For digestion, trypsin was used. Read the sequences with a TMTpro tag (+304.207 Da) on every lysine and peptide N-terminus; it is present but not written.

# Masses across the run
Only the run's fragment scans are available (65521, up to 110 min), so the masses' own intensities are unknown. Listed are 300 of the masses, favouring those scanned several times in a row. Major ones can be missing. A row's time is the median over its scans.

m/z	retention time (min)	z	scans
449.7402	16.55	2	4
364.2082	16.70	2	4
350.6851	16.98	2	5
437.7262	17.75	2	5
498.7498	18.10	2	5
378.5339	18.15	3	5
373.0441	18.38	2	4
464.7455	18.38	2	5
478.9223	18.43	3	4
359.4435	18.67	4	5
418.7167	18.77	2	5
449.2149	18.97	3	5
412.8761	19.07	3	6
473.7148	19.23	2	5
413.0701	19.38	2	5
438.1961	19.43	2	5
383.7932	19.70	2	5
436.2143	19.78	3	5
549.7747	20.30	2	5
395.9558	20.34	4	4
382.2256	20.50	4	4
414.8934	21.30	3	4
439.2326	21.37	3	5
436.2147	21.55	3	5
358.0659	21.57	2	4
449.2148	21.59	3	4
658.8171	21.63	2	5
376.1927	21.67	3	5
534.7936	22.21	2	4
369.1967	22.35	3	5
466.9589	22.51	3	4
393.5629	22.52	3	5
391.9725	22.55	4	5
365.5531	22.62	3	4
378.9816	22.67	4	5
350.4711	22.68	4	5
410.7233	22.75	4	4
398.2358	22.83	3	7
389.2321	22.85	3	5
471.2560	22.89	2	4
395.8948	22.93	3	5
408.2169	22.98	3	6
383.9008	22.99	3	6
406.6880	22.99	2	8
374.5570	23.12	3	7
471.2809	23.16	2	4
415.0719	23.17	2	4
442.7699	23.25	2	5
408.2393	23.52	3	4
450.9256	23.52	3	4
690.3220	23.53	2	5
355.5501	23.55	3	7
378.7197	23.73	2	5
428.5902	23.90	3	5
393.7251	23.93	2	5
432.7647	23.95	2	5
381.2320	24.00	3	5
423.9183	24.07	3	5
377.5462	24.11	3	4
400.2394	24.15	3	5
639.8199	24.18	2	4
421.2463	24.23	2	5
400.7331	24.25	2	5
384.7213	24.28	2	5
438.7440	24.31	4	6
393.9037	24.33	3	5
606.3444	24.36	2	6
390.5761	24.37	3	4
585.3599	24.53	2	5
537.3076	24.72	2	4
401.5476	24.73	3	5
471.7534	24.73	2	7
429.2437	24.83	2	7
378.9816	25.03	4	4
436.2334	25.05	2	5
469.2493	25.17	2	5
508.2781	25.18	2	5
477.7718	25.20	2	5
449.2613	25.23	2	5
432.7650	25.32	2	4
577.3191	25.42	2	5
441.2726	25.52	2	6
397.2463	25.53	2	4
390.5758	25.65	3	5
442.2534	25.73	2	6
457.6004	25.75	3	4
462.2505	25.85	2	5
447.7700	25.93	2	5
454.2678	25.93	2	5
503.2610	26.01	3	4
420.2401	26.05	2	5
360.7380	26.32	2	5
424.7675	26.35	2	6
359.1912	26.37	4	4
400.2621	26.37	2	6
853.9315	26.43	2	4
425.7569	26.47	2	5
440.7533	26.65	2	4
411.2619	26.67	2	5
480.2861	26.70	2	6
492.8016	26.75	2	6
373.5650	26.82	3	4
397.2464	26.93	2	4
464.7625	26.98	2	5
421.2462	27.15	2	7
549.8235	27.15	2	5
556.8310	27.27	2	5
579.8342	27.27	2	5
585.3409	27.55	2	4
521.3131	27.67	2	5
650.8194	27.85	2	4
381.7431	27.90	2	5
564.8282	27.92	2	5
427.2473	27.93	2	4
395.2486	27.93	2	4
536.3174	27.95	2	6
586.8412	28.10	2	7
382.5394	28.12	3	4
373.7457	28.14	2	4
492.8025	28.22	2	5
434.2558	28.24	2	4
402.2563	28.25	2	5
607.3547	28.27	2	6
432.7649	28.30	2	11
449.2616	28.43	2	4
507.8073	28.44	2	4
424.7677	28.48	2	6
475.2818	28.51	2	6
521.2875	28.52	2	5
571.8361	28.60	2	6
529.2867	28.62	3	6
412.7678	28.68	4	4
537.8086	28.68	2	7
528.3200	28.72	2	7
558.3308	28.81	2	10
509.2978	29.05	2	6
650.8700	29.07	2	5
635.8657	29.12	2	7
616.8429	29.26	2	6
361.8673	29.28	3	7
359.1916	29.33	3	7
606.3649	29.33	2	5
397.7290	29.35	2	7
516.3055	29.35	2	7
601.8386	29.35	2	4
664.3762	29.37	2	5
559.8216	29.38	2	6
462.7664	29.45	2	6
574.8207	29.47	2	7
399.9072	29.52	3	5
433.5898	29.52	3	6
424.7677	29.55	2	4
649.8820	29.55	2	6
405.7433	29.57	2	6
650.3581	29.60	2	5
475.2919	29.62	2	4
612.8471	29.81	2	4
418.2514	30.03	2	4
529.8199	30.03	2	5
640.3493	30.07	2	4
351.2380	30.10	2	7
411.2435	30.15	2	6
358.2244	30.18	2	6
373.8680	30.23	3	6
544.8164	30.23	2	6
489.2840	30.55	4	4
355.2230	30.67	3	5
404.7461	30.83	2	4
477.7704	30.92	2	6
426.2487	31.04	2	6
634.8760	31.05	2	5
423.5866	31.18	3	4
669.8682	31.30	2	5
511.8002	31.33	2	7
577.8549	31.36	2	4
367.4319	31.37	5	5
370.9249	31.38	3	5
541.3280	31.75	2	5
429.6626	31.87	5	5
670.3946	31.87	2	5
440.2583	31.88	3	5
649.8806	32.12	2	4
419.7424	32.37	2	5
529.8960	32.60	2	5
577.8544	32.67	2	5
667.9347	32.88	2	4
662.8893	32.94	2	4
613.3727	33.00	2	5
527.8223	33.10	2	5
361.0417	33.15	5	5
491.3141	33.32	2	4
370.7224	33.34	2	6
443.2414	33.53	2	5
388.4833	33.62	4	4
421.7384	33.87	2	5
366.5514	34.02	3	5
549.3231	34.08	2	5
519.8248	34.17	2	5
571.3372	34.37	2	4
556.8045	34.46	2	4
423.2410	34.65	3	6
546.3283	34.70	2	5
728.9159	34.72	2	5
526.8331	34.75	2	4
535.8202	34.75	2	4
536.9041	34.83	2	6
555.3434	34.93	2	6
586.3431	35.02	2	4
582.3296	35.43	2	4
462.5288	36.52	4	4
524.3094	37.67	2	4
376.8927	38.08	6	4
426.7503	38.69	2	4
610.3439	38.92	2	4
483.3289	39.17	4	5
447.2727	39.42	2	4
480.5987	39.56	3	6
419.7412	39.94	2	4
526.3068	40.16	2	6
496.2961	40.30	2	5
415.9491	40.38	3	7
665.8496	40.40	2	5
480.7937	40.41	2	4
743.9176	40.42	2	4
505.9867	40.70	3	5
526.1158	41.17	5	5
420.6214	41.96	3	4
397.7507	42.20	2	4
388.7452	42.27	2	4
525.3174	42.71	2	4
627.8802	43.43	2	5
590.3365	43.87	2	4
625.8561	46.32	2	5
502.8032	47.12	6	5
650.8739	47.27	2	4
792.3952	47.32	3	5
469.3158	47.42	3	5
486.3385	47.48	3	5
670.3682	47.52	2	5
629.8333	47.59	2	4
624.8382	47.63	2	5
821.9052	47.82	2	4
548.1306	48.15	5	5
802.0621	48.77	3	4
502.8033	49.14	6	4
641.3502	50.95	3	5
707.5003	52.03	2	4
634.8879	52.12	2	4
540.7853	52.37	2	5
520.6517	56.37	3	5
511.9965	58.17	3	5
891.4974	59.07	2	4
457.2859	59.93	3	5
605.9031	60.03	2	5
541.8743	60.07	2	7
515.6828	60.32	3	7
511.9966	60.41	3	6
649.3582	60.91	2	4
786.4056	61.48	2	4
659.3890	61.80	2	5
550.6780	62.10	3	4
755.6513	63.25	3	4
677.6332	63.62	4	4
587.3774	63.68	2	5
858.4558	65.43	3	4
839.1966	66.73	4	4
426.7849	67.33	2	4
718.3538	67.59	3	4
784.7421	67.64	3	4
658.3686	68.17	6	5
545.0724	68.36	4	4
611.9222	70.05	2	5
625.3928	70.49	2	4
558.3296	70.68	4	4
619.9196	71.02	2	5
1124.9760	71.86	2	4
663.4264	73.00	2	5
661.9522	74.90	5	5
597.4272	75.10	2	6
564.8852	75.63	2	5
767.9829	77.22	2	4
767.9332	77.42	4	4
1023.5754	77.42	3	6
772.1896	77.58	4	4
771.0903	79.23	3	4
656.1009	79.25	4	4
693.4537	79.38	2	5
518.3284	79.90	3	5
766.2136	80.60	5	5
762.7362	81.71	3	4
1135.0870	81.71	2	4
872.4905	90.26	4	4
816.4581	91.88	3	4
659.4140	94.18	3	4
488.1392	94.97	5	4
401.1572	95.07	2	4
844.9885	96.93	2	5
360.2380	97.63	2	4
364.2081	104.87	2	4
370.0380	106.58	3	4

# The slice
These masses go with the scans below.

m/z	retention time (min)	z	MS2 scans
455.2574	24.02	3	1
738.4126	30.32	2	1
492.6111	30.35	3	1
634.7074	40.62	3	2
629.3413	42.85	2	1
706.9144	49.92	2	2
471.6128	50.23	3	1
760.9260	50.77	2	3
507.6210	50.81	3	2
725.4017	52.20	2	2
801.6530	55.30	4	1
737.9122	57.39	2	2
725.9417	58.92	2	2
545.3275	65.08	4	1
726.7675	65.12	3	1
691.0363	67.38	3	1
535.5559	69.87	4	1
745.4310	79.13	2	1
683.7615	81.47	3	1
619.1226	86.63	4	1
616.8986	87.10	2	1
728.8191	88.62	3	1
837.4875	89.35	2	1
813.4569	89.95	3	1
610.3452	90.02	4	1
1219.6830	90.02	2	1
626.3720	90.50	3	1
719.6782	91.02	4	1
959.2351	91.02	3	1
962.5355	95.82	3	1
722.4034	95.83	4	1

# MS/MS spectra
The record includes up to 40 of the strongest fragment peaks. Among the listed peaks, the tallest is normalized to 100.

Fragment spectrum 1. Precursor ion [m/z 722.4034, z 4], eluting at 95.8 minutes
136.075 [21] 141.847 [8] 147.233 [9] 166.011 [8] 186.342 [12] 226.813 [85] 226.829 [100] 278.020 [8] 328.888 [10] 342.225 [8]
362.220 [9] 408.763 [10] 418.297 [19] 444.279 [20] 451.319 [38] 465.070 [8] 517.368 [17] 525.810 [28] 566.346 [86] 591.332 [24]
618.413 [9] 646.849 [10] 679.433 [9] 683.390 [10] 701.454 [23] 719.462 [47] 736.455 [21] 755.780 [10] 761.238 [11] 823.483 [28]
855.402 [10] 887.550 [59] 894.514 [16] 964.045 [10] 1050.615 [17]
Annotation: 136.075 immonium Y | 418.297 b(1) | 451.319 y(1) | 517.368 b(2) | 566.346 y(2) | 618.413 b(3) | 679.433 y(3) | 701.454 b(4)-H2O | 719.462 b(4) | 736.455 y(4) | 823.483 y(5) | 887.550 b(6) | 894.514 y(6) | 1050.615 b(7)
Sequences that fit:
1) IVTTPAYMLAQNIAEAASGIDK selected as M+1 | 98%

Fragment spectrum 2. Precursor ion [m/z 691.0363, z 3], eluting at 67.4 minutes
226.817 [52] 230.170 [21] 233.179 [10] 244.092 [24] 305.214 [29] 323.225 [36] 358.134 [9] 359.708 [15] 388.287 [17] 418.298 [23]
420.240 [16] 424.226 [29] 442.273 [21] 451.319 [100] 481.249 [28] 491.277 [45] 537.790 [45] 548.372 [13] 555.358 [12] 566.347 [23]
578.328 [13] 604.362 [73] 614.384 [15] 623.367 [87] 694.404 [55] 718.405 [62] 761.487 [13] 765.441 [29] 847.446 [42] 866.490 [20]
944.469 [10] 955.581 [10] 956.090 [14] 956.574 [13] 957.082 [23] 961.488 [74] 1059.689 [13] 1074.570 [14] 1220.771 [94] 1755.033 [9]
Annotation: 244.092 internal-NE | 305.214 intact tag | 358.134 internal-NEN | 420.240 b(1) | 451.319 y(1) | 491.277 b(2) | 566.347 y(2) | 604.362 b(3) | 623.367 y(3) | 694.404 y(4) | 718.405 b(4) | 765.441 y(5) | 847.446 b(5) | 866.490 y(6) | 944.469 b(6)-NH3 | 961.488 b(6) | 1074.570 b(7)
Sequences that fit:
1) DALNENLMTAAGDK | 99%

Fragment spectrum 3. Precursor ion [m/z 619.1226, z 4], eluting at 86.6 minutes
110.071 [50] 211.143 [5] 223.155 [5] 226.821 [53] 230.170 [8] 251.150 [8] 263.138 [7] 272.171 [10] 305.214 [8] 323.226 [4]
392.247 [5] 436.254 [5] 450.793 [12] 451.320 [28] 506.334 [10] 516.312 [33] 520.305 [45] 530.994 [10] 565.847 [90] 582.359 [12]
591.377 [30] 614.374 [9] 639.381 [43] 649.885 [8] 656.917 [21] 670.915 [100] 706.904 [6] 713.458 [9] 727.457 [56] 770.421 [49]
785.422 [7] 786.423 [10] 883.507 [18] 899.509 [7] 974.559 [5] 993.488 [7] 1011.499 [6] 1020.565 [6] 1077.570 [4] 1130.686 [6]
Annotation: 110.071 immonium H | 211.143 internal-PL | 223.155 internal-IH-CO | 251.150 internal-IH | 305.214 intact tag | 450.793 b(2)²⁺ | 451.320 y(1) | 516.312 b(3)²⁺ | 530.994 b(8)³⁺ | 565.847 b(4)²⁺ | 582.359 y(2) | 614.374 b(5)²⁺ | 639.381 y(3) | 670.915 b(6)²⁺ | 727.457 b(7)²⁺ | 770.421 y(4) | 883.507 y(5) | 1020.565 y(6) | 1130.686 b(4)
Sequences that fit:
1) KYMVPLIHLMGMK | 99%

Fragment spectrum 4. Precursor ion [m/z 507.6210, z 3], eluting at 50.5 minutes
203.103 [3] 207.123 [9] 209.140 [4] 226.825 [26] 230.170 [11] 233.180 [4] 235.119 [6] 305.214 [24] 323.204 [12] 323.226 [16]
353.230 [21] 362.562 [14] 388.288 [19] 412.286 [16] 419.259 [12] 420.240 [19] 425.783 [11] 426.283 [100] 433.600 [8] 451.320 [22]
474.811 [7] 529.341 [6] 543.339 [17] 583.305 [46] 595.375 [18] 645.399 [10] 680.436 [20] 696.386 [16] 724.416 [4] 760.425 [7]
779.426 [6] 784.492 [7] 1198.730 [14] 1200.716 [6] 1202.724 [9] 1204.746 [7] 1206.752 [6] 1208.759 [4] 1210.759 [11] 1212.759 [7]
Annotation: 305.214 intact tag | 420.240 b(1) | 451.320 y(1) | 583.305 b(2) | 595.375 y(3) | 696.386 b(3) | 724.416 y(4) | 779.426 b(4)-H2O
Sequences that fit:
1) N[+0.9840]YITESGK | 98%

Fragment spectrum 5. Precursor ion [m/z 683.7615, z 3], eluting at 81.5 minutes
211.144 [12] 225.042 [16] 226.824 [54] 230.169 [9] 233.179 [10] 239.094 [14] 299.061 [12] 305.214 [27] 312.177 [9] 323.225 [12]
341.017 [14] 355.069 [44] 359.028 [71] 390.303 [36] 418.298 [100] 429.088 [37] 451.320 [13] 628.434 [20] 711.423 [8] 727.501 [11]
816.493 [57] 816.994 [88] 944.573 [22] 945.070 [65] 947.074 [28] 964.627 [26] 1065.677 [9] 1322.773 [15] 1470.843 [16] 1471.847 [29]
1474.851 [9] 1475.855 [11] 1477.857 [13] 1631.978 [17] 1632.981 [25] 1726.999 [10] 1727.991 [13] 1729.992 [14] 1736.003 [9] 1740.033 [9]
Annotation: 305.214 intact tag | 390.303 a(1) | 418.298 b(1) | 628.434 b(3) | 711.423 y(9)²⁺ | 727.501 b(4) | 816.493 y(11)²⁺ | 816.994 y(11)²⁺ isotope | 964.627 y(5) | 1065.677 y(6) | 1322.773 y(8) | 1631.978 y(11) | 1632.981 y(11) isotope
Sequences that fit:
1) LPIVEQTPLFKR | 90%

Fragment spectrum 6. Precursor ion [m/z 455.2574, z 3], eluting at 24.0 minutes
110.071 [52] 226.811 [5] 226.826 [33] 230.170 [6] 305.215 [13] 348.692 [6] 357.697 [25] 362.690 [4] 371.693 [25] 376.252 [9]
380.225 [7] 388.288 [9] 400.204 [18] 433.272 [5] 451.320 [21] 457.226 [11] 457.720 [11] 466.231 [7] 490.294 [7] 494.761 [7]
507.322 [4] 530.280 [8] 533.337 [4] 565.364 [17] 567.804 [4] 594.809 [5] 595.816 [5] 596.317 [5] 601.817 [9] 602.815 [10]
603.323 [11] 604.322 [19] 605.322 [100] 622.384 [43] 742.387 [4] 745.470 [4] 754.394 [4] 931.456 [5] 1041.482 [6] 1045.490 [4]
Annotation: 110.071 immonium H | 305.215 intact tag | 362.690 b(5)-H2O²⁺ | 371.693 b(5)²⁺ | 376.252 b(1) | 380.225 y(4)²⁺ | 400.204 b(6)²⁺ | 433.272 b(2) | 451.320 y(1) | 457.226 b(7)²⁺ | 490.294 b(3) | 494.761 y(7)²⁺ | 565.364 y(2) | 605.322 b(4) | 622.384 y(3) | 742.387 b(5)
Sequences that fit:
1) AGGDHGNK | 99%

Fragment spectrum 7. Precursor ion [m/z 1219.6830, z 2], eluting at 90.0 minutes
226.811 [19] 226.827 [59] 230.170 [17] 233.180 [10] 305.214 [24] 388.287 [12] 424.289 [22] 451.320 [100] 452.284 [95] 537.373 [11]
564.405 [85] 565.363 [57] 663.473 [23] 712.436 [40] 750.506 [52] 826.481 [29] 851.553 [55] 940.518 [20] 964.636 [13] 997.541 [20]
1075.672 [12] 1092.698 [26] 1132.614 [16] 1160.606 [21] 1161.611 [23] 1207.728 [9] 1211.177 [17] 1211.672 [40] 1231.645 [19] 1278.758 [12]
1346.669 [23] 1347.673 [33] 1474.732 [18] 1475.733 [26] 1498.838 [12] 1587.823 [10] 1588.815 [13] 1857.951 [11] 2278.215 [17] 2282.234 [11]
Annotation: 305.214 intact tag | 424.289 a(1) | 451.320 y(1) | 452.284 b(1) | 537.373 a(2) | 564.405 y(2) | 565.363 b(2) | 663.473 y(3) | 712.436 b(3) | 750.506 y(4) | 826.481 b(4) | 851.553 y(5) | 940.518 b(5) | 964.636 y(6) | 997.541 b(6) | 1075.672 y(7)-NH3 | 1092.698 y(7) | 1132.614 a(7) | 1160.606 b(7) | 1161.611 b(7) isotope | 1207.728 y(8) | 1211.177 precursor-NH3²⁺ | 1211.672 precursor-NH3²⁺ isotope | 1231.645 b(8) | 1278.758 y(9) | 1346.669 b(9) | 1347.673 b(9) isotope | 1474.732 b(10) | 1475.733 b(10) isotope | 1498.838 y(11) | 1587.823 b(11) | 1588.815 b(11) isotope | 1857.951 b(14)-NH3
Sequences that fit:
1) FLFNNGYADQITSVLK | 99%

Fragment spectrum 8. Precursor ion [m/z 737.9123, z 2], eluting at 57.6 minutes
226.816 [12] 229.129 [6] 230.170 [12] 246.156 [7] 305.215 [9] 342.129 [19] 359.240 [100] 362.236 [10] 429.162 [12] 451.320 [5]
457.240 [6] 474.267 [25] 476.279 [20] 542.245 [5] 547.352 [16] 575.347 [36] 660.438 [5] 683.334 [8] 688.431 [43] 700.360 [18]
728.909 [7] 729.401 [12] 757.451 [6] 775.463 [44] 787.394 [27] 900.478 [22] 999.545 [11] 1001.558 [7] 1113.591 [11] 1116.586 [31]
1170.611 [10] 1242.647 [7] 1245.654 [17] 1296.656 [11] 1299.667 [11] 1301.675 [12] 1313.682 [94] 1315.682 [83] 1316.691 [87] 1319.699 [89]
Annotation: 229.129 y(2)-NH3 | 246.156 y(2) | 305.215 intact tag | 342.129 internal-PED | 359.240 y(3) | 362.236 b(1) | 429.162 internal-SPED | 457.240 y(4)-NH3 | 474.267 y(4) | 476.279 b(2) | 547.352 a(3) | 575.347 b(3) | 660.438 a(4) | 683.334 y(6)-NH3 | 688.431 b(4) | 700.360 y(6) | 728.909 precursor-H2O²⁺ | 729.401 precursor-NH3²⁺ | 757.451 b(5)-H2O | 775.463 b(5) | 787.394 y(7) | 900.478 y(8) | 999.545 y(9) | 1001.558 b(7) | 1113.591 y(10) | 1116.586 b(8)
Sequences that fit:
1) GNVISPEDIAR | 99%

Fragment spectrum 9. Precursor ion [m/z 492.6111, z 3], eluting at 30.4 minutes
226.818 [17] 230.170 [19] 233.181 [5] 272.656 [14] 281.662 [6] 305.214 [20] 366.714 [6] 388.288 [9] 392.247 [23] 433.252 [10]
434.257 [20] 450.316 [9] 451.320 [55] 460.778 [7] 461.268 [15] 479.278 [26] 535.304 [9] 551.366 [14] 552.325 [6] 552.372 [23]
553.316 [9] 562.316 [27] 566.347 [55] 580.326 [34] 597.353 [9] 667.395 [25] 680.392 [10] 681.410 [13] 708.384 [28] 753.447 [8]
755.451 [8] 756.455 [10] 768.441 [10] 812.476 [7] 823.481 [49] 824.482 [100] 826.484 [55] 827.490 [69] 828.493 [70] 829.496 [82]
Annotation: 305.214 intact tag | 392.247 b(1) | 451.320 y(1) | 461.268 b(2)-H2O | 479.278 b(2) | 552.325 a(3) | 562.316 b(3)-H2O | 566.347 y(2) | 580.326 b(3) | 667.395 y(3) | 680.392 a(4) | 708.384 b(4) | 768.441 y(4)
Sequences that fit:
1) SSTQTTDK | 99%

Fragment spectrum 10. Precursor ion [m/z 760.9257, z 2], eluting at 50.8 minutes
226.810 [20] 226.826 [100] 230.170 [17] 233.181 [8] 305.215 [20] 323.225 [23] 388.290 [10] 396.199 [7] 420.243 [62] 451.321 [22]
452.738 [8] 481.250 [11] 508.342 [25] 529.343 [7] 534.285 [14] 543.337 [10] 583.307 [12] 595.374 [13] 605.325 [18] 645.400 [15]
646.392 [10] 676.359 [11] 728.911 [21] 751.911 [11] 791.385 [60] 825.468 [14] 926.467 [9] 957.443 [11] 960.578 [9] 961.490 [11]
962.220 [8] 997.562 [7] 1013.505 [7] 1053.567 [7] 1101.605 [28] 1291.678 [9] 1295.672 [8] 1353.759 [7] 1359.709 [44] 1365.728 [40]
The same neutral mass as scan 4, in a different charge state and at about the same time. The peaks in common include that scan's b(1), b(2), y(1) and y(3).
Annotation: 305.215 intact tag | 420.243 b(1) | 451.321 y(1) | 508.342 y(2) | 583.307 b(2) | 595.374 y(3) | 751.911 precursor-H2O²⁺ | 825.468 y(5) | 926.467 b(5) | 1013.505 b(6) | 1101.605 y(7)
Sequences that fit:
1) N[+0.9840]YITESGK | 99%

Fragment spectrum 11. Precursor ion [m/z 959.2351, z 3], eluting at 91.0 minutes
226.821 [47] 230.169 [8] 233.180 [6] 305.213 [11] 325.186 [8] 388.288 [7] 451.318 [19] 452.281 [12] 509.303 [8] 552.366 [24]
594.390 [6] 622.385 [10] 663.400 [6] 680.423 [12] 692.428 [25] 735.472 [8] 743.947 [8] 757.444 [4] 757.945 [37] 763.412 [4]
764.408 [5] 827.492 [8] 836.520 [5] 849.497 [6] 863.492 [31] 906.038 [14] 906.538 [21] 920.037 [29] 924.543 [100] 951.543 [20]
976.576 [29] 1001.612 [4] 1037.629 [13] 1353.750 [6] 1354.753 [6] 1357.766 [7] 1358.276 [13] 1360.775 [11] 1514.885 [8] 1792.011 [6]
Annotation: 305.213 intact tag | 325.186 internal-PNL | 451.318 y(1) | 452.281 b(1) | 509.303 b(2) | 552.366 y(2) | 594.390 a(3) | 622.385 b(3) | 663.400 y(3)-NH3 | 680.423 y(3) | 692.428 b(7)²⁺ | 735.472 b(4) | 757.945 b(8)²⁺ | 827.492 y(4) | 836.520 b(5) | 863.492 b(10)²⁺ | 906.538 y(5)-H2O | 920.037 b(11)²⁺ | 924.543 y(5) | 951.543 b(6) | 976.576 b(12)²⁺ | 1037.629 y(6) | 1514.885 b(8)
Sequences that fit:
1) FGLLTDKMPNLLPFQTK | 99%

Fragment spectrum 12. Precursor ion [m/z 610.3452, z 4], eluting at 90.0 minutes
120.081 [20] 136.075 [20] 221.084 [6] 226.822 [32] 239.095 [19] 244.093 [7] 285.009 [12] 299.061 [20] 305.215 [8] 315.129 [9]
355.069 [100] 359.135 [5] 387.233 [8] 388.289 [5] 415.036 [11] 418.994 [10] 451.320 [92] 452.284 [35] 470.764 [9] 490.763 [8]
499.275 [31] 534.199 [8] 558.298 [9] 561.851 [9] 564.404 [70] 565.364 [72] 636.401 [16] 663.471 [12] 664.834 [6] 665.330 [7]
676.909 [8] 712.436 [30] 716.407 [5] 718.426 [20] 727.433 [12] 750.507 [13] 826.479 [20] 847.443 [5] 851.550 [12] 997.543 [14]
The same neutral mass as scan 7, at another charge and at about the same time. Shared peaks include that scan's b(3), b(4), b(6), y(1), y(2), y(3), y(4) and y(5).
Annotation: 120.081 immonium F | 136.075 immonium Y | 244.093 internal-DQ | 305.215 intact tag | 315.129 internal-ADQ | 451.320 y(1) | 452.284 b(1) | 564.404 y(2) | 565.364 b(2) | 663.471 y(3) | 712.436 b(3) | 750.507 y(4) | 826.479 b(4) | 851.550 y(5) | 997.543 b(6)
Sequences that fit:
1) FLFNNGYADQITSVLK | 99%

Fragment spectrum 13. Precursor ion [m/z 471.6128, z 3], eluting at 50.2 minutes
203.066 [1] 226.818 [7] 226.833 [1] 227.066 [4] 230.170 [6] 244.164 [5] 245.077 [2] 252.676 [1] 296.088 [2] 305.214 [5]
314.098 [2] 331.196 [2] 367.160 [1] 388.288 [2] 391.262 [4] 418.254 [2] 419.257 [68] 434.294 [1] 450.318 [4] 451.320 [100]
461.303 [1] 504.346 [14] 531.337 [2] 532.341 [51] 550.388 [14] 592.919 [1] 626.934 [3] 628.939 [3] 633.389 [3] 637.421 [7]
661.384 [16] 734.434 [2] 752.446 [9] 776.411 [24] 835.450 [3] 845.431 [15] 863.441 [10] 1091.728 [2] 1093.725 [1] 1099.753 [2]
Annotation: 203.066 internal-DS | 227.066 internal-ED-H2O | 245.077 internal-ED | 305.214 intact tag | 391.262 a(1) | 419.257 b(1) | 434.294 y(1)-NH3 | 451.320 y(1) | 504.346 a(2) | 532.341 b(2) | 550.388 y(2) | 633.389 a(3) | 637.421 y(3) | 661.384 b(3) | 734.434 y(4)-H2O | 752.446 y(4) | 776.411 b(4) | 835.450 a(5) | 845.431 b(5)-H2O | 863.441 b(5)
Sequences that fit:
1) NIEDSVK | 99%

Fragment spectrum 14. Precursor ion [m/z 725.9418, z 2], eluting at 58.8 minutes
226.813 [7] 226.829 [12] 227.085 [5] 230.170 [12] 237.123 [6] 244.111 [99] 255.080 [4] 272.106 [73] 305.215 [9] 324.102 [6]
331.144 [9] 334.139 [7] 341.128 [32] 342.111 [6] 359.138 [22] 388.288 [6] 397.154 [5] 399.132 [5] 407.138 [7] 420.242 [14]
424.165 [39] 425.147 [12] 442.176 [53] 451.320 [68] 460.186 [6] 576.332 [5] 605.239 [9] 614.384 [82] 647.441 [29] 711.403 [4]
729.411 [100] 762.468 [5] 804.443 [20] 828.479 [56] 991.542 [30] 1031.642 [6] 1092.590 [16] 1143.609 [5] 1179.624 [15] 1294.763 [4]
Annotation: 305.215 intact tag | 420.242 b(1) | 451.320 y(1) | 576.332 b(3) | 647.441 y(3) | 762.468 y(4) | 804.443 b(5) | 1031.642 y(7)
Sequences that fit:
1) DGVIDPVK | 98%

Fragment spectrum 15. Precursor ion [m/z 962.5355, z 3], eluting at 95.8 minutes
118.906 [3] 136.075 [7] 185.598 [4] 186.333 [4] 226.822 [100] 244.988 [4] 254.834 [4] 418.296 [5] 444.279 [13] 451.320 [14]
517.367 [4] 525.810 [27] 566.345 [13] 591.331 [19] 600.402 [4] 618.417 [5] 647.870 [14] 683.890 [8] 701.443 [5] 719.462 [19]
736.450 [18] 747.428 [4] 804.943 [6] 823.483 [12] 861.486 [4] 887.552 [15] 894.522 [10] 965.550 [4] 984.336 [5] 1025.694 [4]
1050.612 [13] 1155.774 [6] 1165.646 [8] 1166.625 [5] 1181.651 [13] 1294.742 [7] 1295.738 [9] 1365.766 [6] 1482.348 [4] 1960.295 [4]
Annotation: 136.075 immonium Y | 418.296 b(1) | 451.320 y(1) | 517.367 b(2) | 566.345 y(2) | 600.402 b(3)-H2O | 618.417 b(3) | 701.443 b(4)-H2O | 719.462 b(4) | 736.450 y(4) | 823.483 y(5) | 887.552 b(6) | 894.522 y(6) | 965.550 y(7) | 1050.612 b(7) | 1165.646 y(9) | 1181.651 b(8) | 1294.742 b(9) | 1295.738 b(9) isotope | 1365.766 b(10)
Sequences that fit:
1) IVTTPAYMLAQNIAEAASGIDK | 99%

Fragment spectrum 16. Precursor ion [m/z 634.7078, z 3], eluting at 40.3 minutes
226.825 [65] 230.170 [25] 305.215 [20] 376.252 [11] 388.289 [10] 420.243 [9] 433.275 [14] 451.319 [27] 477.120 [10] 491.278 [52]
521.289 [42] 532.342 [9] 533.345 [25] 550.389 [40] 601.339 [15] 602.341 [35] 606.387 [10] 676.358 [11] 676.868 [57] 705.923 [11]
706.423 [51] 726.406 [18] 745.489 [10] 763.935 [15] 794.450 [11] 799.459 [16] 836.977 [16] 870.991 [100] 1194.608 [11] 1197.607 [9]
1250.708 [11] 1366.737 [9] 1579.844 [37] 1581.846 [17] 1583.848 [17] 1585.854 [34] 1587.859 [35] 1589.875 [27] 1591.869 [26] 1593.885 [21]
Annotation: 305.215 intact tag | 376.252 b(1) | 451.319 y(1) | 491.278 b(2) | 550.389 y(2) | 676.358 b(4) | 676.868 b(7)²⁺ | 706.423 y(7)²⁺ | 726.406 b(8)²⁺ | 763.935 y(8)²⁺ | 794.450 y(4)
Sequences that fit:
1) AN[+0.9840]GQKEDVK | 99%

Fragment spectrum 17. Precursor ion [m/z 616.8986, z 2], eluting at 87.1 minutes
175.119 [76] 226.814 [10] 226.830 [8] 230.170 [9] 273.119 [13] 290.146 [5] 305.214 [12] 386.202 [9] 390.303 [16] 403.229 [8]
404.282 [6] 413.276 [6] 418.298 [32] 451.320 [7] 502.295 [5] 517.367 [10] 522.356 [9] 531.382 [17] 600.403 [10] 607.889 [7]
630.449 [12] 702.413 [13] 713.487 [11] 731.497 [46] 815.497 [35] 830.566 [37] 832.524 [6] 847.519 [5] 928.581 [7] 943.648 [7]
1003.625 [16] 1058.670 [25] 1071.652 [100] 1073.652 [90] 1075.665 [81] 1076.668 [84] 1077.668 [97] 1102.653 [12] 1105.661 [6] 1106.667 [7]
Annotation: 175.119 y(1) | 273.119 y(2)-NH3 | 290.146 y(2) | 305.214 intact tag | 386.202 y(3)-NH3 | 390.303 a(1) | 403.229 y(3) | 413.276 internal-LSLV | 418.298 b(1) | 502.295 y(4) | 531.382 b(2) | 600.403 b(3)-H2O | 607.889 precursor-H2O²⁺ | 702.413 y(6) | 713.487 b(4)-H2O | 731.497 b(4) | 815.497 y(7) | 830.566 b(5) | 943.648 b(6) | 1058.670 b(7)
Sequences that fit:
1) ILSLVIDR | 99%

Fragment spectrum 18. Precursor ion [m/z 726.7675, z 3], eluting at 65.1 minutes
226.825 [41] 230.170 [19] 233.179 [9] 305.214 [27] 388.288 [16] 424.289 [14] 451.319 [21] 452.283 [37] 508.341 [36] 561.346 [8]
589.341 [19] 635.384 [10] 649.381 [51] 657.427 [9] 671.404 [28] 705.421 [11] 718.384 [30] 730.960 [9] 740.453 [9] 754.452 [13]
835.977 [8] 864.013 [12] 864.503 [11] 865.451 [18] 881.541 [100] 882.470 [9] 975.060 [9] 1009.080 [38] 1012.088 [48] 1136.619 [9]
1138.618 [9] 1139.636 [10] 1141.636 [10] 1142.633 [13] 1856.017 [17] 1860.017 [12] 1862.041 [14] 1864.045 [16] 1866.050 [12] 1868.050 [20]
Annotation: 305.214 intact tag | 424.289 a(1) | 451.319 y(1) | 452.283 b(1) | 508.341 y(2) | 561.346 a(2) | 589.341 b(2) | 649.381 b(5)²⁺ | 657.427 y(6)²⁺ | 671.404 y(3) | 718.384 b(3) | 730.960 y(7)²⁺ | 754.452 b(7)²⁺ | 835.977 b(8)²⁺ | 864.013 y(9)²⁺ | 865.451 b(4) | 881.541 y(5)
Sequences that fit:
1) FHEFKPLYGK | 99%

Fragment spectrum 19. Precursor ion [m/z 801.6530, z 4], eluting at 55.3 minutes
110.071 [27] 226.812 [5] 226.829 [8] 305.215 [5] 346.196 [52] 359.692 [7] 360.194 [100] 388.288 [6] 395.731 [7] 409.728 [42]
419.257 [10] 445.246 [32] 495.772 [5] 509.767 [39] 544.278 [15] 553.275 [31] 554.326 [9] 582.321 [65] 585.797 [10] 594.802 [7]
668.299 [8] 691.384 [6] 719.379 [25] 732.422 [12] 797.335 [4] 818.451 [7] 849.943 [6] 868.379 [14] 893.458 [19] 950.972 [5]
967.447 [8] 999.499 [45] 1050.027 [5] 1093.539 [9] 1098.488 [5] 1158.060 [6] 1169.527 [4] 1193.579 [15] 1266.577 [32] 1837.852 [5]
Annotation: 110.071 immonium H | 305.215 intact tag | 360.194 b(3)²⁺ | 409.728 b(4)²⁺ | 419.257 b(1) | 445.246 b(5)²⁺ | 509.767 b(6)²⁺ | 544.278 b(7)-H2O²⁺ | 553.275 y(4) | 554.326 a(2) | 582.321 b(2) | 594.802 b(8)-H2O²⁺ | 668.299 y(5) | 691.384 a(3) | 719.379 b(3) | 732.422 internal-PDSK | 797.335 y(6) | 818.451 b(4) | 849.943 y(12)²⁺ | 868.379 y(7) | 893.458 y(13)²⁺ | 950.972 y(14)²⁺ | 967.447 y(8) | 999.499 y(15)²⁺ | 1050.027 y(16)²⁺ | 1093.539 y(17)²⁺ | 1098.488 y(9) | 1158.060 y(18)²⁺ | 1169.527 y(10) | 1193.579 y(19)²⁺ | 1266.577 y(11)
Sequences that fit:
1) NYHVAESTPDSKPAMVAEDYTNR | 99%

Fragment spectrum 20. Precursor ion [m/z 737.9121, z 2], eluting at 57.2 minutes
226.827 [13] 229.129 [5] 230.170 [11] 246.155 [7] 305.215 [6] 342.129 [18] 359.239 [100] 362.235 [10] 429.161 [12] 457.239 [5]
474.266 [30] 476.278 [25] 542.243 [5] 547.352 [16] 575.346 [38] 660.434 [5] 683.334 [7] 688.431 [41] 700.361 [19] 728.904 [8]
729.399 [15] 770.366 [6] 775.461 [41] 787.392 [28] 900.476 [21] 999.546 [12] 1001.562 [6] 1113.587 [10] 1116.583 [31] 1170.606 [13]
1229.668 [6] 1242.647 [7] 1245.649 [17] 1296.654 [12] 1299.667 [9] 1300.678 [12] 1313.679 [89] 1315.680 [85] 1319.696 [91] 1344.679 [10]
The same precursor as scan 8 and at about the same time. Recurring here: that scan's y(2), y(3), y(4), y(6), y(7), y(8), y(9) and y(10).
Annotation: 229.129 y(2)-NH3 | 246.155 y(2) | 305.215 intact tag | 342.129 internal-PED | 359.239 y(3) | 362.235 b(1) | 429.161 internal-SPED | 457.239 y(4)-NH3 | 474.266 y(4) | 476.278 b(2) | 547.352 a(3) | 575.346 b(3) | 660.434 a(4) | 683.334 y(6)-NH3 | 688.431 b(4) | 700.361 y(6) | 728.904 precursor-H2O²⁺ | 729.399 precursor-NH3²⁺ | 770.366 y(7)-NH3 | 775.461 b(5) | 787.392 y(7) | 900.476 y(8) | 999.546 y(9) | 1001.562 b(7) | 1113.587 y(10) | 1116.583 b(8) | 1229.668 b(9)
Sequences that fit:
1) GNVISPEDIAR | 99%

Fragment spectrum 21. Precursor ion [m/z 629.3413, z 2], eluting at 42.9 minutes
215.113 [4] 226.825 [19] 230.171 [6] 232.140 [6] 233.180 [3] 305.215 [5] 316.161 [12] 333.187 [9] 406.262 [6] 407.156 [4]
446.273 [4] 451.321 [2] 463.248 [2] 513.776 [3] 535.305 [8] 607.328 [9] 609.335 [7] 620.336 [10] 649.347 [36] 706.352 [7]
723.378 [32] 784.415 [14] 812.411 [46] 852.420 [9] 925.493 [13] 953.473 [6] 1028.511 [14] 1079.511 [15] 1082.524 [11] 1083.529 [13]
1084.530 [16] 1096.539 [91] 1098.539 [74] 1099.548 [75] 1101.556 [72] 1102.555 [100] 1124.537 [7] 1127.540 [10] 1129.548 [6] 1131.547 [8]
Annotation: 215.113 y(2)-NH3 | 232.140 y(2) | 305.215 intact tag | 316.161 y(3)-NH3 | 333.187 y(3) | 406.262 b(1) | 407.156 internal-ENY | 446.273 y(4) | 535.305 b(2) | 609.335 y(5) | 620.336 precursor-H2O²⁺ | 649.347 b(3) | 706.352 y(6)-NH3 | 723.378 y(6) | 784.415 a(4) | 812.411 b(4) | 852.420 y(7) | 925.493 b(5)
Sequences that fit:
1) TENYITGR | 99%

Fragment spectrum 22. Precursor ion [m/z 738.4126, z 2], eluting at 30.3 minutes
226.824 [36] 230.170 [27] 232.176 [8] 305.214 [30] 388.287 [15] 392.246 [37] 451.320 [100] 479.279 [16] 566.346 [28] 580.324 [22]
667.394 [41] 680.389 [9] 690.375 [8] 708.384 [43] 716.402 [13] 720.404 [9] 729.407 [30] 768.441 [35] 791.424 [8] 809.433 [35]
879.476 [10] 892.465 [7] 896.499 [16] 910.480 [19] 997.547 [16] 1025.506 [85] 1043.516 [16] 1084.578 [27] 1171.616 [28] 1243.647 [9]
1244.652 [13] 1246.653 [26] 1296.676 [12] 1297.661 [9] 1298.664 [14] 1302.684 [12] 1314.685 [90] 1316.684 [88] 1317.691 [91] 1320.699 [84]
Same neutral mass as scan 9, in a different charge state and at about the same time. Shared peaks include scan 9's b(1), b(2), b(3), b(4), y(1), y(2), y(3) and y(4).
Annotation: 305.214 intact tag | 392.246 b(1) | 451.320 y(1) | 479.279 b(2) | 566.346 y(2) | 580.324 b(3) | 667.394 y(3) | 680.389 a(4) | 690.375 b(4)-H2O | 708.384 b(4) | 729.407 precursor-H2O²⁺ | 768.441 y(4) | 791.424 b(5)-H2O | 809.433 b(5) | 879.476 y(5)-NH3 | 892.465 b(6)-H2O | 896.499 y(5) | 910.480 b(6) | 997.547 y(6) | 1025.506 b(7) | 1084.578 y(7)
Sequences that fit:
1) SSTQTTDK | 99%

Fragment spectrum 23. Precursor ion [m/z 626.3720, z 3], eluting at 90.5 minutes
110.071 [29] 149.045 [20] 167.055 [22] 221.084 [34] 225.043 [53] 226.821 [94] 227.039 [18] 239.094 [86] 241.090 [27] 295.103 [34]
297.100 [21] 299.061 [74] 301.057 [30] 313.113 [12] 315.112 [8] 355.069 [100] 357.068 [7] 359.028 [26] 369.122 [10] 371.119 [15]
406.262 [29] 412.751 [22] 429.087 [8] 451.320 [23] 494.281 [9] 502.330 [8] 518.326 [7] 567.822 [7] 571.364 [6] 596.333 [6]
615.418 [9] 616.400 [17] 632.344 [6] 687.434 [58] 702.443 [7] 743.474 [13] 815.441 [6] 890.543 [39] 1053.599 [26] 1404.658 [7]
Annotation: 110.071 immonium H | 406.262 b(1) | 412.751 b(5)²⁺ | 494.281 b(6)²⁺ | 502.330 y(4) | 567.822 b(7)²⁺ | 615.418 y(5) | 616.400 b(3) | 687.434 b(4) | 743.474 y(6) | 890.543 y(7) | 1053.599 y(8)
Sequences that fit:
1) TPLAHYFQLLLTR | 99%

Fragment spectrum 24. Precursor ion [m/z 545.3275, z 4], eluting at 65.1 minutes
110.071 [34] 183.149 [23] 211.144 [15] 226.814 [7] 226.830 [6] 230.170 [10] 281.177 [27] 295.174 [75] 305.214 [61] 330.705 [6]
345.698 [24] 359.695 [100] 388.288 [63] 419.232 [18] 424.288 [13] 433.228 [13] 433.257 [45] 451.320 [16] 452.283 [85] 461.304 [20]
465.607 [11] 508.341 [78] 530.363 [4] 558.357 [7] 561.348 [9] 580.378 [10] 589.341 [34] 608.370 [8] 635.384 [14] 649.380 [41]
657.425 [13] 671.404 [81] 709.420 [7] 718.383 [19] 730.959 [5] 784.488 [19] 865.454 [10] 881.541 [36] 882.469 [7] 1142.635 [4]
The same neutral mass as scan 18, at another charge and at about the same time. The peaks in common include that scan's b(4), b(5)²⁺, y(1), y(2), y(3), y(5), y(6)²⁺ and y(7)²⁺.
Annotation: 110.071 immonium H | 183.149 internal-PL-CO | 211.144 internal-PL | 295.174 b(2)²⁺ | 305.214 intact tag | 359.695 b(3)²⁺ | 424.288 a(1) | 433.228 b(4)²⁺ | 433.257 b(5)³⁺ | 451.320 y(1) | 452.283 b(1) | 465.607 b(6)³⁺ | 508.341 y(2) | 530.363 internal-KP | 561.348 a(2) | 580.378 internal-FK | 589.341 b(2) | 649.380 b(5)²⁺ | 657.425 y(6)²⁺ | 671.404 y(3) | 709.420 internal-EFK | 718.383 b(3) | 730.959 y(7)²⁺ | 784.488 y(4) | 865.454 b(4) | 881.541 y(5)
Sequences that fit:
1) FHEFKPLYGK | 99%

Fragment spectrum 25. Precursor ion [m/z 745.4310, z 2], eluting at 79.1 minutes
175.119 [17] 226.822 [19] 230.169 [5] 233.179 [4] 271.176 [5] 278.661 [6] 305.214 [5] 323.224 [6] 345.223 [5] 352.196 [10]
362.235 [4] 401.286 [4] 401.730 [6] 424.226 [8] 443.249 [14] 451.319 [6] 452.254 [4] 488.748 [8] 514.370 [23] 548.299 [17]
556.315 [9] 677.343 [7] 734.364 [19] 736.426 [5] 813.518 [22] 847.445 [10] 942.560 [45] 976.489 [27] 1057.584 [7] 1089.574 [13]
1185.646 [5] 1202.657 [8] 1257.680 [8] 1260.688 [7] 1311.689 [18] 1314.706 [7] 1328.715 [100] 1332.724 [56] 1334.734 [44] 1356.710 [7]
Annotation: 175.119 y(1) | 271.176 y(2)-NH3 | 305.214 intact tag | 362.235 b(1) | 401.286 y(3) | 514.370 y(4) | 548.299 b(3) | 677.343 b(4) | 734.364 b(5) | 736.426 precursor-H2O²⁺ | 813.518 y(7) | 847.445 b(6) | 942.560 y(8) | 976.489 b(7) | 1057.584 y(9) | 1089.574 b(8) | 1202.657 b(9)
Sequences that fit:
1) GADEGIELLIR | 99%

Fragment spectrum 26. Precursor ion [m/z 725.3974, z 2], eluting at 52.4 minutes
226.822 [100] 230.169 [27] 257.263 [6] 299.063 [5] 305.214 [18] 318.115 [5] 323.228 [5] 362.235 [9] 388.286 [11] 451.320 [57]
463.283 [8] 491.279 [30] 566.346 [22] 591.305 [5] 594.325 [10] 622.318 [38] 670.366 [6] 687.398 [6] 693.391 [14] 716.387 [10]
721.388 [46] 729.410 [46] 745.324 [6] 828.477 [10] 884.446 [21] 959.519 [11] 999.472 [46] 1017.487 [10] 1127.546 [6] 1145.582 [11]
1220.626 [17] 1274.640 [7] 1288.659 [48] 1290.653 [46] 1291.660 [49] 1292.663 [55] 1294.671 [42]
Annotation: 305.214 intact tag | 362.235 b(1) | 451.320 y(1) | 463.283 a(2) | 491.279 b(2) | 566.346 y(2) | 594.325 a(3) | 622.318 b(3) | 693.391 a(4) | 716.387 precursor-H2O²⁺ | 721.388 b(4) | 729.410 y(3) | 828.477 y(4) | 884.446 b(5) | 959.519 y(5) | 999.472 b(6)
Sequences that fit:
1) GEMVYDK | 99%

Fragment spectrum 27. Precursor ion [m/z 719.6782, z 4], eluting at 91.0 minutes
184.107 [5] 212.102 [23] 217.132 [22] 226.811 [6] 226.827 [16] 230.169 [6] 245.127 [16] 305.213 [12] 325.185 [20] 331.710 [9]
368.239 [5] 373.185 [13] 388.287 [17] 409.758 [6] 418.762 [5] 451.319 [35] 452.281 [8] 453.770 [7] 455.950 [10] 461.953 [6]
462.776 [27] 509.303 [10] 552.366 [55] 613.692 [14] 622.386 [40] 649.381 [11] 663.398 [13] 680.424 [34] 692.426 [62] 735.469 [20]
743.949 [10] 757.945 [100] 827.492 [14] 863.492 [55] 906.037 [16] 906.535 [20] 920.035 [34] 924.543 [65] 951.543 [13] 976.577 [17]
The same neutral mass as scan 11, at another charge and at about the same time. The peaks in common include that scan's b(10)²⁺, b(11)²⁺, b(12)²⁺, y(1), y(2), y(3), y(4) and y(5).
Annotation: 184.107 internal-PN-CO | 212.102 internal-PN | 217.132 internal-PF-CO | 245.127 internal-PF | 305.213 intact tag | 325.185 internal-PNL | 331.710 y(3)-H2O²⁺ | 373.185 internal-PFQ | 451.319 y(1) | 452.281 b(1) | 453.770 y(5)-H2O²⁺ | 462.776 y(5)²⁺ | 509.303 b(2) | 552.366 y(2) | 622.386 b(3) | 649.381 internal-TDK | 663.398 y(3)-NH3 | 680.424 y(3) | 692.426 b(7)²⁺ | 735.469 b(4) | 757.945 b(8)²⁺ | 827.492 y(4) | 863.492 b(10)²⁺ | 906.535 y(5)-H2O | 920.035 b(11)²⁺ | 924.543 y(5) | 951.543 b(6) | 976.577 b(12)²⁺
Sequences that fit:
1) FGLLTDKMPNLLPFQTK | 99%

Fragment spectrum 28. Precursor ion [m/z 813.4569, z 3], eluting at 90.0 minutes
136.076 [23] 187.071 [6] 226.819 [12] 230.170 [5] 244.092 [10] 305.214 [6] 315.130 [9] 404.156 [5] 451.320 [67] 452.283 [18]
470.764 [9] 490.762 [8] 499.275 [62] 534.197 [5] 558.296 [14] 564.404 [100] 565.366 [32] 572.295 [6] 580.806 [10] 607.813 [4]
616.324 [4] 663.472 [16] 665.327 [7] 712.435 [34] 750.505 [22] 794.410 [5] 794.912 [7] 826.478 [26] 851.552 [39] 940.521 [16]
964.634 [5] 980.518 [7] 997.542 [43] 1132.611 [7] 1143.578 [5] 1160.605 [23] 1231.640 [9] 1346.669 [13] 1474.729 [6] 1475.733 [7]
Same neutral mass as scan 7, in a different charge state and at about the same time. Shared peaks include scan 7's b(9), b(10), y(1), y(2), y(3), y(4), y(5) and y(6).
Annotation: 136.076 immonium Y | 187.071 internal-AD | 244.092 internal-DQ | 305.214 intact tag | 315.130 internal-ADQ | 451.320 y(1) | 452.283 b(1) | 564.404 y(2) | 565.366 b(2) | 663.472 y(3) | 712.435 b(3) | 750.505 y(4) | 826.478 b(4) | 851.552 y(5) | 940.521 b(5) | 964.634 y(6) | 980.518 b(6)-NH3 | 997.542 b(6) | 1132.611 a(7) | 1143.578 b(7)-NH3 | 1160.605 b(7) | 1231.640 b(8) | 1346.669 b(9) | 1474.729 b(10) | 1475.733 b(10) isotope
Sequences that fit:
1) FLFNNGYADQITSVLK | 99%

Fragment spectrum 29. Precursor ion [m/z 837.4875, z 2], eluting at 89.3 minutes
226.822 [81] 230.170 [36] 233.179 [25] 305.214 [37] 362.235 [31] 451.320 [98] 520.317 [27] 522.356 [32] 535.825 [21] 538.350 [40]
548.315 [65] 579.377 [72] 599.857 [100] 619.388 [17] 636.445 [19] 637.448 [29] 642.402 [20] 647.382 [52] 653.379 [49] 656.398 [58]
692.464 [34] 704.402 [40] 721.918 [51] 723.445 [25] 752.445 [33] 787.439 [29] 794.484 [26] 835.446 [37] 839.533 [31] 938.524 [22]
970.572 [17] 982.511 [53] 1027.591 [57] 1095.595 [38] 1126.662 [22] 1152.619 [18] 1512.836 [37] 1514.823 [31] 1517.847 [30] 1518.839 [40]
Annotation: 305.214 intact tag | 362.235 b(1) | 451.320 y(1) | 520.317 a(2) | 522.356 y(2) | 548.315 b(2) | 579.377 y(3) | 619.388 a(3) | 647.382 b(3) | 692.464 y(4) | 704.402 b(4) | 835.446 b(5) | 839.533 y(5) | 970.572 y(6) | 982.511 b(6) | 1027.591 y(7) | 1095.595 b(7) | 1126.662 y(8) | 1152.619 b(8)
Sequences that fit:
1) GWVGMFLGAK | 99%

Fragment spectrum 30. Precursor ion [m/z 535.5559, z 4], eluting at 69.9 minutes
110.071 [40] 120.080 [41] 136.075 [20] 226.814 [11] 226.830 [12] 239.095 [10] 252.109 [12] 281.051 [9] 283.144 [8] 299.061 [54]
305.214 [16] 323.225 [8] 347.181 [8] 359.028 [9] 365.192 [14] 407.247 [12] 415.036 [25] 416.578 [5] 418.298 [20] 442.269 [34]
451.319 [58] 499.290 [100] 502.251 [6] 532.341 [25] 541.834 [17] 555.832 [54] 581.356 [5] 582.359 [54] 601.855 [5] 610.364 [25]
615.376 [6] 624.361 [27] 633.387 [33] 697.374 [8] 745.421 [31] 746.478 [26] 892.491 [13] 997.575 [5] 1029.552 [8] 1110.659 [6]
Annotation: 110.071 immonium H | 120.080 immonium F | 136.075 immonium Y | 252.109 internal-HN | 305.214 intact tag | 365.192 internal-IHN | 416.578 b(8)³⁺ | 418.298 b(1) | 442.269 b(5)²⁺ | 451.319 y(1) | 499.290 b(6)²⁺ | 502.251 internal-HNIH | 532.341 b(2) | 555.832 b(7)²⁺ | 582.359 y(2) | 615.376 b(3)-H2O | 624.361 b(8)²⁺ | 633.387 b(3) | 697.374 y(8)²⁺ | 745.421 y(3) | 746.478 b(4) | 892.491 y(4) | 997.575 b(6) | 1029.552 y(5) | 1110.659 b(7)
Sequences that fit:
1) LNTIHNIHFYMK | 99%

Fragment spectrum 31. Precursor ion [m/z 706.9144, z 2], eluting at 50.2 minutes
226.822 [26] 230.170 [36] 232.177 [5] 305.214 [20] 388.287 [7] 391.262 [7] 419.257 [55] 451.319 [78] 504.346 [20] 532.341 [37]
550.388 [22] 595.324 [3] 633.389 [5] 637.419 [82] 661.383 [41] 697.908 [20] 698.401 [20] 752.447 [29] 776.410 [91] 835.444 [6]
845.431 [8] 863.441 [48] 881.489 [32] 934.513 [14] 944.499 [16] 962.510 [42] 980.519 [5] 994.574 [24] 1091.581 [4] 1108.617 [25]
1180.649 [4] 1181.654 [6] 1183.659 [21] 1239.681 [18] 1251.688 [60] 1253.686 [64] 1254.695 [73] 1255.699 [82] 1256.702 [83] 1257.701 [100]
The same neutral mass as scan 13, in a different charge state and at about the same time. The peaks in common include scan 13's b(2), b(3), b(4), b(5), y(1), y(2), y(3) and y(4).
Annotation: 305.214 intact tag | 391.262 a(1) | 419.257 b(1) | 451.319 y(1) | 504.346 a(2) | 532.341 b(2) | 550.388 y(2) | 633.389 a(3) | 637.419 y(3) | 661.383 b(3) | 697.908 precursor-H2O²⁺ | 698.401 precursor-NH3²⁺ | 752.447 y(4) | 776.410 b(4) | 835.444 a(5) | 845.431 b(5)-H2O | 863.441 b(5) | 881.489 y(5) | 934.513 a(6) | 944.499 b(6)-H2O | 962.510 b(6) | 994.574 y(6)
Sequences that fit:
1) NIEDSVK | 99%

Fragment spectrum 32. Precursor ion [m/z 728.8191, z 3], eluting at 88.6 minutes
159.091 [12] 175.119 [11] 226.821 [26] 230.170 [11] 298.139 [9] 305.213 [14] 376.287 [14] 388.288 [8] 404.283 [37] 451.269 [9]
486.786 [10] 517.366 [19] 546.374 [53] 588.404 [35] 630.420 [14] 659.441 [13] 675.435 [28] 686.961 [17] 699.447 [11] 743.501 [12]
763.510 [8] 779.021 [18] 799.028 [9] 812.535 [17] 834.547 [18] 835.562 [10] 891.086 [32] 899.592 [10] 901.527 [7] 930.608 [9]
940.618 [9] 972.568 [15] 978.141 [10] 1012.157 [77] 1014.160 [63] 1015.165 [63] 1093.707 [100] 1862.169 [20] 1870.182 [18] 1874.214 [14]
Annotation: 175.119 y(1) | 305.213 intact tag | 376.287 a(1) | 404.283 b(1) | 517.366 b(2) | 546.374 b(5)²⁺ | 588.404 b(3) | 630.420 b(7)²⁺ | 659.441 b(4) | 686.961 b(8)²⁺ | 699.447 y(6) | 743.501 b(9)²⁺ | 763.510 y(11)²⁺ | 779.021 b(10)²⁺ | 799.028 y(12)²⁺ | 812.535 y(7) | 834.547 y(13)²⁺ | 835.562 b(11)²⁺ | 891.086 y(14)²⁺ | 899.592 b(12)²⁺ | 1093.707 y(10)
Sequences that fit:
1) VLAAKPAIIALQIVR | 99%

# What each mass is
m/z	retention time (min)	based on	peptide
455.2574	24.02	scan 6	AGGDHGNK
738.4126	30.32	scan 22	SSTQTTDK
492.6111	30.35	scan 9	SSTQTTDK
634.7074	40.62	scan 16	AN[+0.9840]GQKEDVK
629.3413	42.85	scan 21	TENYITGR
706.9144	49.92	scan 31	NIEDSVK
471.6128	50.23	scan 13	NIEDSVK
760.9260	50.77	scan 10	N[+0.9840]YITESGK
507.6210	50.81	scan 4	N[+0.9840]YITESGK
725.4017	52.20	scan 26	GEMVYDK
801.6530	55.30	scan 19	NYHVAESTPDSKPAMVAEDYTNR
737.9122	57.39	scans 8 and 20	GNVISPEDIAR
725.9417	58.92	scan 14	DGVIDPVK
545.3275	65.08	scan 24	FHEFKPLYGK
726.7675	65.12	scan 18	FHEFKPLYGK
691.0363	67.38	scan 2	DALNENLMTAAGDK
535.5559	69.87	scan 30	LNTIHNIHFYMK
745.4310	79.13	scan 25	GADEGIELLIR
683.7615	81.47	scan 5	LPIVEQTPLFKR
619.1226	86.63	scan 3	KYMVPLIHLMGMK
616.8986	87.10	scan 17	ILSLVIDR
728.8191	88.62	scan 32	VLAAKPAIIALQIVR
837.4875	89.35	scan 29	GWVGMFLGAK
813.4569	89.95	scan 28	FLFNNGYADQITSVLK
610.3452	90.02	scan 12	FLFNNGYADQITSVLK
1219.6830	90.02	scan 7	FLFNNGYADQITSVLK
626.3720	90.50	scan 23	TPLAHYFQLLLTR
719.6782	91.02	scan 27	FGLLTDKMPNLLPFQTK
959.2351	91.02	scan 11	FGLLTDKMPNLLPFQTK
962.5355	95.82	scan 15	IVTTPAYMLAQNIAEAASGIDK
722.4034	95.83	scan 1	IVTTPAYMLAQNIAEAASGIDK selected as M+1